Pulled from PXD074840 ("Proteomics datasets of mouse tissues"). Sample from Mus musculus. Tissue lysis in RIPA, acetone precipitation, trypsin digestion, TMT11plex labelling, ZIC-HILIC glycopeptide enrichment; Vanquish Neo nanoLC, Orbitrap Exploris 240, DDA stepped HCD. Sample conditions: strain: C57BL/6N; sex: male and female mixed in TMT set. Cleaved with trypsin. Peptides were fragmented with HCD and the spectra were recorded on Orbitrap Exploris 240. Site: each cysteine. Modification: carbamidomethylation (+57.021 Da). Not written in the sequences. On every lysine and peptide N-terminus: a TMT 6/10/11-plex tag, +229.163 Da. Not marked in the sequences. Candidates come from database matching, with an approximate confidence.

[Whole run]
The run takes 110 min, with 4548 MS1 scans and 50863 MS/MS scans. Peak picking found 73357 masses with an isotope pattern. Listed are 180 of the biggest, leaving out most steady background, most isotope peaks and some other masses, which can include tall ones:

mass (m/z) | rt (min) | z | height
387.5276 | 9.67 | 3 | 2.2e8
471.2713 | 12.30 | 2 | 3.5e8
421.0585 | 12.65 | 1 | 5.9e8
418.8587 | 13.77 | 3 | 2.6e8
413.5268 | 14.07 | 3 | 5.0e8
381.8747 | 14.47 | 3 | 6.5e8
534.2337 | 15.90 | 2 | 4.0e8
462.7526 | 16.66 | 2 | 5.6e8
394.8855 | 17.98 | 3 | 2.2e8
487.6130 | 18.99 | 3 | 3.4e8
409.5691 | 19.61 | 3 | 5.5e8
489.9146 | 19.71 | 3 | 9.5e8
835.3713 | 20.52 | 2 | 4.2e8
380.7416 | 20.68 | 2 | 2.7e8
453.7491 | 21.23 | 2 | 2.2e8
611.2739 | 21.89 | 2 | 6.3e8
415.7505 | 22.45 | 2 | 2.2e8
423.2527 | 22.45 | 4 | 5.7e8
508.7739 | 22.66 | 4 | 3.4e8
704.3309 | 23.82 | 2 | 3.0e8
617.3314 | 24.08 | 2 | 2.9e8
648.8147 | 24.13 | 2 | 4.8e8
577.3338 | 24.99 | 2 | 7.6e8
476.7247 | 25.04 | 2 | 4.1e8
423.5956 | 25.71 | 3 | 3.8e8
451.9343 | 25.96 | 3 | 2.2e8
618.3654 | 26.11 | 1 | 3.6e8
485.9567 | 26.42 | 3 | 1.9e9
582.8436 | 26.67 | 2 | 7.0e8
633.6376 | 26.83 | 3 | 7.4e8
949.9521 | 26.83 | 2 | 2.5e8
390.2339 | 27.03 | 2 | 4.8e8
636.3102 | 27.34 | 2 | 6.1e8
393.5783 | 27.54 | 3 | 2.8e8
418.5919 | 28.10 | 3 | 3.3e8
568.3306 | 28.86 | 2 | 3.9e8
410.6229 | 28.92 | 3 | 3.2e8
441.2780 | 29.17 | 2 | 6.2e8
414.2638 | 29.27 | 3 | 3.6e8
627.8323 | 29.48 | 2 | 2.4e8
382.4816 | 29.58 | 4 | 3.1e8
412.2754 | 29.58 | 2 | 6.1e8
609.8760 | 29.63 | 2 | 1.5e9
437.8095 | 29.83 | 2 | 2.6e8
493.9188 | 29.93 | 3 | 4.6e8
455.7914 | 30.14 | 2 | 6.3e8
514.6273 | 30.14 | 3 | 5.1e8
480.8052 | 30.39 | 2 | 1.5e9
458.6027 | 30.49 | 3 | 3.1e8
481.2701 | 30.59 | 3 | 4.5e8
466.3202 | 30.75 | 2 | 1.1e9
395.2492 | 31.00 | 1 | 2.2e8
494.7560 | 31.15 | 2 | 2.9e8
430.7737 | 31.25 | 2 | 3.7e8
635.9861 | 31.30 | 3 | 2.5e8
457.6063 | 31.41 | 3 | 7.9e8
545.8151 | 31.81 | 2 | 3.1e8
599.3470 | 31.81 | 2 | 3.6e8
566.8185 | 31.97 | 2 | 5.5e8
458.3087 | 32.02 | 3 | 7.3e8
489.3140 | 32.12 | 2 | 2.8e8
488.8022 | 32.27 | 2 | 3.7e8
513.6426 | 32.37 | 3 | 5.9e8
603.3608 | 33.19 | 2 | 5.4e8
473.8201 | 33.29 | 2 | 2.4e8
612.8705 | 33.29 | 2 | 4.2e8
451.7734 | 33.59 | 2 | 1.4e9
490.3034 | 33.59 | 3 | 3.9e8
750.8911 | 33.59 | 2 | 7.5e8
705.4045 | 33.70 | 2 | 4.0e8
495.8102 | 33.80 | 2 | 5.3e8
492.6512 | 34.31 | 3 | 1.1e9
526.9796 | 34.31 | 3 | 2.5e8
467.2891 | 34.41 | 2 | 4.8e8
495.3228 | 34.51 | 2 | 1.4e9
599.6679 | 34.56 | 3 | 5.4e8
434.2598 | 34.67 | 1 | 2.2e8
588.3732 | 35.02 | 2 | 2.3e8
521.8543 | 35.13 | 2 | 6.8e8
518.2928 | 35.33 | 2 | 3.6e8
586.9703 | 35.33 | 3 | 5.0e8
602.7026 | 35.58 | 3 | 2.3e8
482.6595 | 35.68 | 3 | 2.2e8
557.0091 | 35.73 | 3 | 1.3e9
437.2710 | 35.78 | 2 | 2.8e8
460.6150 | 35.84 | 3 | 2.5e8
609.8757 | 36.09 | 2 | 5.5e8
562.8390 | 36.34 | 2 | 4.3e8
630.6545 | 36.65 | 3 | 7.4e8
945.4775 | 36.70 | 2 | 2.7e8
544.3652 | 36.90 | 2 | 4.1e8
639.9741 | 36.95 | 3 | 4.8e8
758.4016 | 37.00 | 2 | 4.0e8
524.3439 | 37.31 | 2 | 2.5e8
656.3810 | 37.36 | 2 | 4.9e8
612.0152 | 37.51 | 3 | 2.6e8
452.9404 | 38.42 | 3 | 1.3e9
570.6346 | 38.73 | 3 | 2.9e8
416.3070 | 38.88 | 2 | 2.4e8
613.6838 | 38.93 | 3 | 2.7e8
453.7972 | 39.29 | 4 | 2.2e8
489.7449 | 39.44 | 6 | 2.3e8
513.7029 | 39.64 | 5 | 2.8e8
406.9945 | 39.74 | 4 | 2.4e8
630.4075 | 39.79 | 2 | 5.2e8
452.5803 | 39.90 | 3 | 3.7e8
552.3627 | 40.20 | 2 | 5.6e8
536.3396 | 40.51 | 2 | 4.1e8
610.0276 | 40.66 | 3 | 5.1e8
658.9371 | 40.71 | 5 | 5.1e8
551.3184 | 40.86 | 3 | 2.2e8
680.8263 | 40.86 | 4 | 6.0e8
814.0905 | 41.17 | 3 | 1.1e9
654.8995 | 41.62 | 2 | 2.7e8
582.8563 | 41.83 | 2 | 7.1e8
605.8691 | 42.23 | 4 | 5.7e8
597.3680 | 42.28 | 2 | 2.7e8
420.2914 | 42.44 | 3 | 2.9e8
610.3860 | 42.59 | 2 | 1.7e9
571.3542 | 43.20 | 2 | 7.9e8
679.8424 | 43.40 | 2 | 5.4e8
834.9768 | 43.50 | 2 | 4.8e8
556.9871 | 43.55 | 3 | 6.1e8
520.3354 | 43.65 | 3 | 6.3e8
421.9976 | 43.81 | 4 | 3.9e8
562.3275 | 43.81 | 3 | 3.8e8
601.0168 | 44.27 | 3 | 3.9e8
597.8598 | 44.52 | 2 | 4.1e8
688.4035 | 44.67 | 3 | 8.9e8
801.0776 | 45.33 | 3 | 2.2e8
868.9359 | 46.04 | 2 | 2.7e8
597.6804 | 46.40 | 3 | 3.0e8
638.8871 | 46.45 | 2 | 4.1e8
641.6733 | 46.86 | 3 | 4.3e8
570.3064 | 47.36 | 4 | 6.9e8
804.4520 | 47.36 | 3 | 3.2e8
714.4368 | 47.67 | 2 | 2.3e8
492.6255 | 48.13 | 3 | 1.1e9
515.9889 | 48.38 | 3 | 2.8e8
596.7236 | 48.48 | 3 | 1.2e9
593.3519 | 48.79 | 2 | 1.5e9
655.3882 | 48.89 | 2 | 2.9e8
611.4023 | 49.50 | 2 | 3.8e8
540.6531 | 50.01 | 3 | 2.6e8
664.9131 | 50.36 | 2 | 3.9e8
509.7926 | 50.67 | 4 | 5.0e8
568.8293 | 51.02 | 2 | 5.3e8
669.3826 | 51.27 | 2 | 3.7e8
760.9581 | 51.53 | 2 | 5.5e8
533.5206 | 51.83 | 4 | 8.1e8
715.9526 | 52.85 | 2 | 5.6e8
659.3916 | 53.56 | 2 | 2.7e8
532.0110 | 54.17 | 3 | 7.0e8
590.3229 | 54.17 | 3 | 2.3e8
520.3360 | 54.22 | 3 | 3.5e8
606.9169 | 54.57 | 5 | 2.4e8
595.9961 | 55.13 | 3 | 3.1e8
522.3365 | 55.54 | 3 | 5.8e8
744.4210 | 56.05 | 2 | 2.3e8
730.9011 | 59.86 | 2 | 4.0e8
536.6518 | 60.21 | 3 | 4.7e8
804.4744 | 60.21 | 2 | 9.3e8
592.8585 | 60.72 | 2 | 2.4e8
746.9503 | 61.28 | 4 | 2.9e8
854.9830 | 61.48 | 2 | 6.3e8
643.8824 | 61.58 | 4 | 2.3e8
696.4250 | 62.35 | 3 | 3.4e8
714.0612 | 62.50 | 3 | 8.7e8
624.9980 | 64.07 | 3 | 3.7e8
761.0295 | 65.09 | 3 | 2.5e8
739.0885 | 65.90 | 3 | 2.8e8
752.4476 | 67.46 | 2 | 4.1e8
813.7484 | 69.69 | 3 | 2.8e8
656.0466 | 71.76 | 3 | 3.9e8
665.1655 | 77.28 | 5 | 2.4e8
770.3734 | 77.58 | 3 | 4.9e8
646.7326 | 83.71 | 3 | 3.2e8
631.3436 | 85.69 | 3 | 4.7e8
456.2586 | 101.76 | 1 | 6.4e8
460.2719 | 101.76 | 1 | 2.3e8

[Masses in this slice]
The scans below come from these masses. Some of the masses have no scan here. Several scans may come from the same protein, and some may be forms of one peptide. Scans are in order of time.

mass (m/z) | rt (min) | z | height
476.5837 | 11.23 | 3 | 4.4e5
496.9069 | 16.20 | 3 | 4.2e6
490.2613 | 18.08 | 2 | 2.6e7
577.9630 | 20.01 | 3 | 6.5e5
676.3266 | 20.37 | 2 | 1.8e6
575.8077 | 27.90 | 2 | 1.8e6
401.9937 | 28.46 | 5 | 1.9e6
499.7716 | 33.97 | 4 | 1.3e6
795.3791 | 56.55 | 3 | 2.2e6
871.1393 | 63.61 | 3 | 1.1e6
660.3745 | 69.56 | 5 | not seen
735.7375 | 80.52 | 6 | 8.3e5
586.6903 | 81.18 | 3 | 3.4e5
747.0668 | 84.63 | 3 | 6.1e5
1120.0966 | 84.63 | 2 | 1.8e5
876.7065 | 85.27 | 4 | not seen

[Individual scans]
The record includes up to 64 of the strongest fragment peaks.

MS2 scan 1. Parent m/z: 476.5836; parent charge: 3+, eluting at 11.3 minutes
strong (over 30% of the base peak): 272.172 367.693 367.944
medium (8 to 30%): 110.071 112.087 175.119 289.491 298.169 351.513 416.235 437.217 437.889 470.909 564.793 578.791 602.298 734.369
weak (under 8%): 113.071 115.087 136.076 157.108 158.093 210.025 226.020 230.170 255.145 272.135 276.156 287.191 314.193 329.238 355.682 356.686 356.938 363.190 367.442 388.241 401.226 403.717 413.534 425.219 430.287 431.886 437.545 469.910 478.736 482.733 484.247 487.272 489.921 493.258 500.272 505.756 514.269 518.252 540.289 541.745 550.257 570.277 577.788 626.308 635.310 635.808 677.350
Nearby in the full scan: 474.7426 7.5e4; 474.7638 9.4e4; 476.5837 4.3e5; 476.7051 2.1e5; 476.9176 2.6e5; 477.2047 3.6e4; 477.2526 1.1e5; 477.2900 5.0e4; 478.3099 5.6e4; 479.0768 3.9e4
Top hit: VTCSGHREPR
Probability: 0.99
From: Scavenger receptor cysteine-rich type 1 protein M130 (Cd163, Q2VLH6)
Matched peaks: y1 at 175.119; y2 at 272.172; y9++ at 550.257; b1 at 329.238; b2 at 430.287; b4 at 677.350; b5 at 734.369; b7++ at 514.269; b8++ at 578.791; y1-H2O at 157.108; y1-NH3 at 158.093; y2-NH3 at 255.145; y4-NH3 at 540.289; y9-NH3++ at 541.745; b7-NH3++ at 505.756; b8-NH3++ at 570.277; prec-NH3+++ at 470.909; imm H at 110.071; imm R-NH3 at 112.087; whole tag at 230.170

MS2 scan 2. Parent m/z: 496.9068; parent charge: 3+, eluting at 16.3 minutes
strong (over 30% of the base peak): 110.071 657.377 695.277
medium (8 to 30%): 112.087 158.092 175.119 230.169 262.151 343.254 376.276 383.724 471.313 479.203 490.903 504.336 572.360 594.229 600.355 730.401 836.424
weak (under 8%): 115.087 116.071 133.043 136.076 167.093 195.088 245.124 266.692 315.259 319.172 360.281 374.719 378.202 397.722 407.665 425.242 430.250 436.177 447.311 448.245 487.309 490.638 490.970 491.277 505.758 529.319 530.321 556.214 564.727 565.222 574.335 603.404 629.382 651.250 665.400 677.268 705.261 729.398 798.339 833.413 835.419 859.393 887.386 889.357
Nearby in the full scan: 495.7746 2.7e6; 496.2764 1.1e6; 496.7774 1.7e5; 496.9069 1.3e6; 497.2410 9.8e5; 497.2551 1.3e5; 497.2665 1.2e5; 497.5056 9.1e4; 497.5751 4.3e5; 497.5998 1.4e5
Top hit: LQEGHTDCSGR
Probability: 0.98
From: Scavenger receptor cysteine-rich type 1 protein M130 (Cd163, Q2VLH6)
Matched peaks: y1 at 175.119; y3 at 319.172; y4 at 479.203; y5 at 594.229; y6 at 695.277; y8 at 889.357; b1 at 343.254; b2 at 471.313; b3 at 600.355; b4 at 657.377; b5++ at 397.722; b6++ at 448.245; b7++ at 505.758; y1-NH3 at 158.092; y6-H2O at 677.268; y7-H2O++ at 407.665; y8-H2O++ at 436.177; y10-H2O++ at 564.727; y10-NH3++ at 565.222; a1 at 315.259; a3 at 572.360; a4 at 629.382; prec-H2O+++ at 490.903; internal GH-CO at 167.093; internal GH at 195.088; imm H at 110.071; imm R-NH3 at 112.087; imm C(cam) at 133.043; whole tag at 230.169

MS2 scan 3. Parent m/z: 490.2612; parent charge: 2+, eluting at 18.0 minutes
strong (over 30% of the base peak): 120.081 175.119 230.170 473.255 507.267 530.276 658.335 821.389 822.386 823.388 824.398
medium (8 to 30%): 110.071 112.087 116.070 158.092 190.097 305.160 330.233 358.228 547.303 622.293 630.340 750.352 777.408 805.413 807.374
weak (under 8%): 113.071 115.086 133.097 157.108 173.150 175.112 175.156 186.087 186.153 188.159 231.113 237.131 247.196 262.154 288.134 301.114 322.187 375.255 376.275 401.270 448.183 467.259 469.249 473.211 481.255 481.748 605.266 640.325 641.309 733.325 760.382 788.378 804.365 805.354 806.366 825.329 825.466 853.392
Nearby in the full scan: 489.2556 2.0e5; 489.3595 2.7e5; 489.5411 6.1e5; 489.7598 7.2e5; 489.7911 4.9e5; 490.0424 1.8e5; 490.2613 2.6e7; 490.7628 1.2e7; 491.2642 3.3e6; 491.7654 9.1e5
Top hit: none found

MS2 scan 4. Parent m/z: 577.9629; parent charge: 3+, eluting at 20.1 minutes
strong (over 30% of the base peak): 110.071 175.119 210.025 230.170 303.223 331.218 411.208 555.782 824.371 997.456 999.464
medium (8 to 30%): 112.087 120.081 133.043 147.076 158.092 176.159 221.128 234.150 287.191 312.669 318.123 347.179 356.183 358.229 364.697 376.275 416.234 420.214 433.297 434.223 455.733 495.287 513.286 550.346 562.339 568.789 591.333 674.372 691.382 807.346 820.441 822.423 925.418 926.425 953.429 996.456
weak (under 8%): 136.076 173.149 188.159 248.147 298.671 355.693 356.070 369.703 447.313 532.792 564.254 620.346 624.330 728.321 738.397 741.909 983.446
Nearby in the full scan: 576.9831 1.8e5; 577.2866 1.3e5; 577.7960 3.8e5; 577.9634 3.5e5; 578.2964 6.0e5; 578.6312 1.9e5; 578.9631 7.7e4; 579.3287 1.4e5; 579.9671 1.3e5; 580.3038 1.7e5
Top hit: QHESQAMEEGK
Probability: 0.99
From: Peptidyl-prolyl cis-trans isomerase FKBP5 (Fkbp5, Q64378)
Matched peaks: y1 at 376.275; y2 at 433.297; y3 at 562.339; y4 at 691.382; y5 at 822.423; b1 at 358.229; b2 at 495.287; b2++ at 248.147; b3 at 624.330; b3++ at 312.669; b4++ at 356.183; b5++ at 420.214; b6++ at 455.733; b4-H2O++ at 347.179; b5-H2O++ at 411.208; imm H at 110.071; whole tag at 230.170

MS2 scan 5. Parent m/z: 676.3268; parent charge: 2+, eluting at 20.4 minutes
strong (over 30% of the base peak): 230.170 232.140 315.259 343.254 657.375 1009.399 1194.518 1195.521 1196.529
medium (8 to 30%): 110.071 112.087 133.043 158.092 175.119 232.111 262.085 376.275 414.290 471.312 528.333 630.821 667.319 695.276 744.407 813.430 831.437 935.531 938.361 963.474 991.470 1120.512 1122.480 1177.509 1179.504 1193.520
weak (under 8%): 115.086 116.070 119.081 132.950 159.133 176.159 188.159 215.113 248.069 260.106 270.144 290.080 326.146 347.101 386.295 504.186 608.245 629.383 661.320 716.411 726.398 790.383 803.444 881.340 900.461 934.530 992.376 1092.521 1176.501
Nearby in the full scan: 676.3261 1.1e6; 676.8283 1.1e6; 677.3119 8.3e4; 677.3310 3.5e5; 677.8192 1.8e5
Top hit: LAGGESSCEGR
Probability: 0.99
From: Scavenger receptor cysteine-rich type 1 protein M130 (Cd163, Q2VLH6)
Matched peaks: y1 at 175.119; y2 at 232.140; y5 at 608.245; y6 at 695.276; y8 at 881.340; y9 at 938.361; y10 at 1009.399; b1 at 343.254; b2 at 414.290; b3 at 471.312; b4 at 528.333; b5 at 657.375; b6 at 744.407; b7 at 831.437; b8 at 991.470; b9 at 1120.512; y1-NH3 at 158.092; y2-NH3 at 215.113; y4-NH3 at 504.186; y10-NH3 at 992.376; b6-H2O at 726.398; b7-H2O at 813.430; a1 at 315.259; a2 at 386.295; a5 at 629.383; a6 at 716.411; a7 at 803.444; a8 at 963.474; a9 at 1092.521; prec-H2O++ at 667.319; internal SC at 248.069; internal CE-CO at 262.085; internal CE at 290.080; internal CEG at 347.101; imm R-NH3 at 112.087; imm C(cam) at 133.043; whole tag at 230.170

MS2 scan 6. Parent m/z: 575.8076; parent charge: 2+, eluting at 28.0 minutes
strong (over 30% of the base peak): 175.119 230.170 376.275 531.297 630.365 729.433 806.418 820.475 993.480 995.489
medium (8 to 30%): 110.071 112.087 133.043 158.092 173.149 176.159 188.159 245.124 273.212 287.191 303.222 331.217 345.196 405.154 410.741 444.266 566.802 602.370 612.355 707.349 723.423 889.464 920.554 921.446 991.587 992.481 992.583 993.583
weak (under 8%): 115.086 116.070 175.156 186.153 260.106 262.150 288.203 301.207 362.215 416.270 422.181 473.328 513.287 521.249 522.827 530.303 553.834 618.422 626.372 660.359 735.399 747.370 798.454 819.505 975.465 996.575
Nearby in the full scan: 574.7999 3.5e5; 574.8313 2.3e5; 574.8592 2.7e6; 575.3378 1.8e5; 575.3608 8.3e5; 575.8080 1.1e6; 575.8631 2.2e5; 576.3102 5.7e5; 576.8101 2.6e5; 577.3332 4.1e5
Top hit: DVSVVCSR
Probability: 0.99
From: Scavenger receptor cysteine-rich type 1 protein M130 (Cd163, Q2VLH6)
Matched peaks: y1 at 175.119; y2 at 262.150; y3 at 422.181; y4 at 521.249; y6 at 707.349; y7 at 806.418; b1 at 345.196; b2 at 444.266; b3 at 531.297; b4 at 630.365; b5 at 729.433; b6 at 889.464; y1-NH3 at 158.092; y2-NH3 at 245.124; y3-NH3 at 405.154; b3-H2O at 513.287; b4-H2O at 612.355; a2 at 416.270; a4 at 602.370; prec-H2O++ at 566.802; imm R-NH3 at 112.087; imm C(cam) at 133.043; whole tag at 230.170

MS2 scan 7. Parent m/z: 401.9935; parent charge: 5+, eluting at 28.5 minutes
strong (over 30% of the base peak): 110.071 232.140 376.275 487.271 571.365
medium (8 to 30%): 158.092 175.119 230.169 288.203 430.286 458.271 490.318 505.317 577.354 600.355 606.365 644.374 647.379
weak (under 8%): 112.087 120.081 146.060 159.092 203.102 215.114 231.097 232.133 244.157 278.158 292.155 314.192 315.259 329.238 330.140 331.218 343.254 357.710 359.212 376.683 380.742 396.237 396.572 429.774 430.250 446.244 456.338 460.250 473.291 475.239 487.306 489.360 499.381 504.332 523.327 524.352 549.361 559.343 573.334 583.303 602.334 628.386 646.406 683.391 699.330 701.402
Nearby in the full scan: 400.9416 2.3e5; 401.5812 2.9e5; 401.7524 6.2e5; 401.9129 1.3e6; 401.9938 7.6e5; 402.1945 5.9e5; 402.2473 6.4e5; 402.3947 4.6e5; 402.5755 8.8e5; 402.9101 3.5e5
Top hit: ESHIWQCHSHGWGR
Probability: 0.99
From: Scavenger receptor cysteine-rich type 1 protein M130 (Cd163, Q2VLH6)
Matched peaks: y1 at 175.119; y2 at 232.140; y4 at 475.239; y6 at 699.330; b1 at 359.212; b2 at 446.244; b3 at 583.303; b3++ at 292.155; y1-NH3 at 158.092; y2-NH3 at 215.114; a1 at 331.218; imm H at 110.071; imm R-NH3 at 112.087; imm W at 159.092; whole tag at 230.169

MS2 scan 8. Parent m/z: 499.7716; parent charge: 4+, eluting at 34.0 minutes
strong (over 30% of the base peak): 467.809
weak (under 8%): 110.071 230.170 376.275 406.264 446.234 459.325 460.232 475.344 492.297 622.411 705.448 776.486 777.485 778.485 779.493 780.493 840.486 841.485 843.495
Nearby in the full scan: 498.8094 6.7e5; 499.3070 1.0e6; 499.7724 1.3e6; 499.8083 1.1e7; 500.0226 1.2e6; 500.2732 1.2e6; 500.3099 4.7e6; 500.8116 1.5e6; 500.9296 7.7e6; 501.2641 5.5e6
Top hit: AAHSEGHITAGLDMK
Probability: 0.60
Not ruled out: something unlisted, probability 0.40
From: T-complex protein 1 subunit beta (Cct2, P80314), if the peptide is right
Matched peaks: y1 at 376.275; b7++ at 460.232; imm H at 110.071; whole tag at 230.170

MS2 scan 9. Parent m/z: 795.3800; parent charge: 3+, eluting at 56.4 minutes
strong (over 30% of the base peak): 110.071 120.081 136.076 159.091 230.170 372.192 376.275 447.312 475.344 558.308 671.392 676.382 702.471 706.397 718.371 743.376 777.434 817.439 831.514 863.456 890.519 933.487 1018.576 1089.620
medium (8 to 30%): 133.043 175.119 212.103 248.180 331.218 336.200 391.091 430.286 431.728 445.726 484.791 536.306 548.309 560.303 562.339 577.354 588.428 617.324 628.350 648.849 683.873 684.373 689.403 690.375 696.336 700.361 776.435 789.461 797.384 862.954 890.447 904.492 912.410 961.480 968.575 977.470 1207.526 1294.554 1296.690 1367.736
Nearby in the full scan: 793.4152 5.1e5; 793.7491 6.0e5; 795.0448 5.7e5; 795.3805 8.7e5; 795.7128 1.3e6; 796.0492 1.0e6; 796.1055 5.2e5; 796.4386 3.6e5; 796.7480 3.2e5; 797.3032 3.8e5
Top hit: GSWGTVCDDSWDLNDAK
Probability: 0.99
From: Scavenger receptor cysteine-rich type 1 protein M130 (Cd163, Q2VLH6)
Matched peaks: y1 at 376.275; y2 at 447.312; y3 at 562.339; y4 at 676.382; y5 at 789.461; y6 at 904.492; b3 at 560.303; b4 at 617.324; b5 at 718.371; b6 at 817.439; b7 at 977.470; b9 at 1207.526; b10 at 1294.554; y2-NH3 at 430.286; b5-H2O at 700.361; a5 at 690.375; internal CDD at 391.091; imm C(cam) at 133.043; imm W at 159.091; whole tag at 230.170
Likely co-fragmented peptide: TVFEALQAPACHENLVK [z=3] - y2 at 475.344; b3 at 577.354; y3 at 588.428; y4 at 702.471; b4 at 706.397; b5 at 777.434; y5 at 831.514; b6 at 890.519; y6 at 968.575; b7 at 1018.576; b8 at 1089.620; y9 at 1296.690; y10 at 1367.736

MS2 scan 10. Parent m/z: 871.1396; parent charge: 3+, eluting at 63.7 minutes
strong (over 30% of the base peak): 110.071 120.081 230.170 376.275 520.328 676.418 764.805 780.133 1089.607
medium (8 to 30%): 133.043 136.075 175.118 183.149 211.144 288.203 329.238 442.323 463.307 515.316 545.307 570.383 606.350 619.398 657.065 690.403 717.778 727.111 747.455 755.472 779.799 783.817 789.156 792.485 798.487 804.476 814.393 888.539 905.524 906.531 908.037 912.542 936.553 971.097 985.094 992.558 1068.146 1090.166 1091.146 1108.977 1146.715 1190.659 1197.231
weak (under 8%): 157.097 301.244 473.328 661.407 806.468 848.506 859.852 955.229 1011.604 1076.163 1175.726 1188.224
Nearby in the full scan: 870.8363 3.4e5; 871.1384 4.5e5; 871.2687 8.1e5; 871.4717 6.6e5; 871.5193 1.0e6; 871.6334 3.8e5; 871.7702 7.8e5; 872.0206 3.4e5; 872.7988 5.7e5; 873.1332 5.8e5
Top hit: DVVFVVGEGEDHDIPIGIDK
Probability: 0.50
Not ruled out: something unlisted, probability 0.50
From: Peptidyl-prolyl cis-trans isomerase FKBP5 (Fkbp5, Q64378), if the peptide is right
Matched peaks: y1 at 376.275; y4 at 661.407; b4 at 690.403; b6 at 888.539; b13++ at 814.393; imm H at 110.071; imm F at 120.081; whole tag at 230.170
Likely co-fragmented peptide: VIQLNREELSSLKPILTPSTGAGVGSK [z=4] - b2 at 442.323; y2 at 463.307; y3 at 520.328; b3 at 570.383; y4 at 619.398; y5 at 676.418; y6 at 747.455; y7 at 804.476; y8 at 905.524; y9 at 992.558; y10 at 1089.607; y11 at 1190.659

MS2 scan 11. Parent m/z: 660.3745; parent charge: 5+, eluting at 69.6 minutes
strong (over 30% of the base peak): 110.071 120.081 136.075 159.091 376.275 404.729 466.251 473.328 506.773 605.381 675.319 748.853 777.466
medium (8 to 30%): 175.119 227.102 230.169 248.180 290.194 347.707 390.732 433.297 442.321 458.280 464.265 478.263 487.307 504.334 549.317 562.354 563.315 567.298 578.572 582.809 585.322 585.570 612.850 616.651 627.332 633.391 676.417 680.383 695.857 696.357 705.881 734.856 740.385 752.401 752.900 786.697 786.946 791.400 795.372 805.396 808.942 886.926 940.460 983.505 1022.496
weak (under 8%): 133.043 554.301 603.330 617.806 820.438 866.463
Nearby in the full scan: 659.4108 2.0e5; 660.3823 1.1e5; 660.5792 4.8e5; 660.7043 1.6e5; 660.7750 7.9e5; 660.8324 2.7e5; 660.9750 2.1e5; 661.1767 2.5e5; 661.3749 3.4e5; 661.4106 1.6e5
Top hit: no reliable match

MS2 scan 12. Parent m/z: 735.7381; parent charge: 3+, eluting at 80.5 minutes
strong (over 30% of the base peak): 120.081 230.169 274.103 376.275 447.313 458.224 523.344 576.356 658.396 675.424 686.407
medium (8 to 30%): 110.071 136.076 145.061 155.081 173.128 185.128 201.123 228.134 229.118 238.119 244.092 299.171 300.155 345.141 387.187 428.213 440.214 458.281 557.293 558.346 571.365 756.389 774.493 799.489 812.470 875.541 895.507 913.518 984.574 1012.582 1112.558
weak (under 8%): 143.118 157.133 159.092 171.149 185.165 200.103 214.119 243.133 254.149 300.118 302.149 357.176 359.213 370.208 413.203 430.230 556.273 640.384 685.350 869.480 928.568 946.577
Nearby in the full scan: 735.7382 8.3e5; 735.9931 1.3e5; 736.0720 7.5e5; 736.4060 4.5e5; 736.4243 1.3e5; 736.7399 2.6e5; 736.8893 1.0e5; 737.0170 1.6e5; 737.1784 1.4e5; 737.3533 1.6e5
Top hit: no confident match

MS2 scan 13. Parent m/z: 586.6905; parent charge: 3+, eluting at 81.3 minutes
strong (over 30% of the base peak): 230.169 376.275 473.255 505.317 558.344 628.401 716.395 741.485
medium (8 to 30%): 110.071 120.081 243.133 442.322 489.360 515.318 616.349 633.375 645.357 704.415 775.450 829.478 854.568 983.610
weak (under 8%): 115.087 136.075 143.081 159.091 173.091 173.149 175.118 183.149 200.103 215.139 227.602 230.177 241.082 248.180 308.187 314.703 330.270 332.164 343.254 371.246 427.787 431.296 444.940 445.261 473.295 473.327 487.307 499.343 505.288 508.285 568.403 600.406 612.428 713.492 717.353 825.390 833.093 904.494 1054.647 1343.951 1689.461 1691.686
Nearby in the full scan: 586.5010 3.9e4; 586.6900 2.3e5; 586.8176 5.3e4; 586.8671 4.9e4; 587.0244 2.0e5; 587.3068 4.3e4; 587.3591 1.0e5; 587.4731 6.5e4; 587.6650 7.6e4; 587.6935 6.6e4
Top hit: LVWLLEAAQEK
Probability: 0.99
From: Periplakin (Ppl, Q9R269)
Matched peaks: y1 at 376.275; y2 at 505.317; y3 at 633.375; y4 at 704.415; y5 at 775.450; y6 at 904.494; b1 at 343.254; b2 at 442.322; b3 at 628.401; b4 at 741.485; b5 at 854.568; b6 at 983.610; b7 at 1054.647; y2-H2O at 487.307; y3-NH3 at 616.349; y3-H2O++ at 308.187; a3 at 600.406; a4 at 713.492; internal AA-CO at 115.087; internal AA at 143.081; internal AQ at 200.103; internal LE-CO at 215.139; internal LE at 243.133; imm W at 159.091; whole tag at 230.169

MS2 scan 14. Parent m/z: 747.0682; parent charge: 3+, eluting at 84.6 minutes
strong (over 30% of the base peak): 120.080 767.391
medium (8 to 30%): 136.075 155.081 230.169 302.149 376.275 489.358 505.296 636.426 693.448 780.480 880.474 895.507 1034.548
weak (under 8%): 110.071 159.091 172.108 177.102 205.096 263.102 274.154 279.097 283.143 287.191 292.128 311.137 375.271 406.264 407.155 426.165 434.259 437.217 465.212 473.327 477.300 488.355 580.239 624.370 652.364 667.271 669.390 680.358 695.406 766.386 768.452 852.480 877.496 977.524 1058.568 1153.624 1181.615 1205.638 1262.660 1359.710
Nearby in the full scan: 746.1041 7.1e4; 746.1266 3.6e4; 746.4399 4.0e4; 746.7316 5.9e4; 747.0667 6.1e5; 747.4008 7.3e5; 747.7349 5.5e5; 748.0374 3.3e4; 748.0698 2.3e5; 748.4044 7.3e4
Top hit: GFAFDIPGFYDSGFLK
Probability: 0.99
From: Ribosyldihydronicotinamide dehydrogenase [quinone] (Nqo2, Q9JI75)
Matched peaks: y1 at 376.275; y2 at 489.358; y3 at 636.426; y4 at 693.448; y5 at 780.480; y6 at 895.507; y7 at 1058.568; y8 at 1205.638; y9 at 1262.660; y10 at 1359.710; y10++ at 680.358; b1 at 287.191; b2 at 434.259; b3 at 505.296; b4 at 652.364; b5 at 767.391; b6 at 880.474; b7 at 977.524; b8 at 1034.548; b9 at 1181.615; y6-H2O at 877.496; a2 at 406.264; a3 at 477.300; a4 at 624.370; a6 at 852.480; a9 at 1153.624; internal PG at 155.081; internal GF-CO at 177.102; internal GF at 205.096; internal FD at 263.102; internal YD at 279.097; internal FY-CO at 283.143; internal SGF at 292.128; internal PGF at 302.149; internal FY at 311.137; internal DSGF at 407.155; internal FYD at 426.165; internal PGFY at 465.212; internal PGFYD at 580.239; internal PGFYDS at 667.271; imm F at 120.080; imm Y at 136.075; whole tag at 230.169

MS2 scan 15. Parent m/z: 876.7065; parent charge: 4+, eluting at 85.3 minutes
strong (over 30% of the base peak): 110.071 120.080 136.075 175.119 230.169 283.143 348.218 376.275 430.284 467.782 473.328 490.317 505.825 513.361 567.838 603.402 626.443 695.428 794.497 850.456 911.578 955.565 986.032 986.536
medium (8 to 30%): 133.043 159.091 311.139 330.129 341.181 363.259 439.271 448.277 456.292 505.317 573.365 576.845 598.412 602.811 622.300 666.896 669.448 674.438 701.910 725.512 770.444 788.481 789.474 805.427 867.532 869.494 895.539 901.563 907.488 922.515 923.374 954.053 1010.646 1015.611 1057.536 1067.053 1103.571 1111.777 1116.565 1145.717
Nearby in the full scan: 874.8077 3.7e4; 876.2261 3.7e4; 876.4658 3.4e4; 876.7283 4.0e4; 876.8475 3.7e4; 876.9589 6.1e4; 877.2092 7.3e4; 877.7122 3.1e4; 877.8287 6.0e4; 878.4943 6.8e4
Top hit: VAILVDDMADTCGTICHAADKLLSAGATR
Probability: 0.90
From: Ribose-phosphate pyrophosphokinase 1 (Prps1, Q9D7G0)
Matched peaks: y1 at 175.119; y9 at 1145.717; y9++ at 573.365; y12++ at 701.910; y13++ at 770.444; y14++ at 850.456; y17++ at 986.032; y19++ at 1116.565; b3 at 513.361; b4 at 626.443; b5 at 725.512; b7 at 955.565; y18-NH3++ at 1057.536; internal VDD at 330.129; imm H at 110.071; imm C(cam) at 133.043; whole tag at 230.169; y17++ isotope at 986.536

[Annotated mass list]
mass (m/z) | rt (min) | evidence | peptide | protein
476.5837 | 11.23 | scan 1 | VTCSGHREPR | Cd163
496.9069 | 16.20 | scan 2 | LQEGHTDCSGR | Cd163
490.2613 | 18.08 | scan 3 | unassigned | -
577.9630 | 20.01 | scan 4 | QHESQAMEEGK | Fkbp5
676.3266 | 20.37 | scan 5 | LAGGESSCEGR | Cd163
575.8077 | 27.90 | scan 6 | DVSVVCSR | Cd163
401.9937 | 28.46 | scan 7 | ESHIWQCHSHGWGR | Cd163
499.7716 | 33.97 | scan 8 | AAHSEGHITAGLDMK (uncertain) | Cct2, if the peptide is right
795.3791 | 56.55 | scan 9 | GSWGTVCDDSWDLNDAK | Cd163
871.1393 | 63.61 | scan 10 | DVVFVVGEGEDHDIPIGIDK (only a guess) | Fkbp5, if the peptide is right
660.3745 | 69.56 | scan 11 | unassigned | -
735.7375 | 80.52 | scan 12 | unassigned | -
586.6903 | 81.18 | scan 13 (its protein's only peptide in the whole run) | LVWLLEAAQEK | Ppl (rests on one peptide)
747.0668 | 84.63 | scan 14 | GFAFDIPGFYDSGFLK | Nqo2
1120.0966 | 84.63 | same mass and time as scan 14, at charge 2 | GFAFDIPGFYDSGFLK | Nqo2
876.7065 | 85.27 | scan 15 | VAILVDDMADTCGTICHAADKLLSAGATR | Prps1

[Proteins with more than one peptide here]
- Scans 1, 2, 5, 6, 7 and 9: 6 peptides of Scavenger receptor cysteine-rich type 1 protein M130 (Cd163, Q2VLH6). These scans cover residues 469-478, 571-578, 584-594, 792-805, 932-942 and 949-965 of its 1121 residues.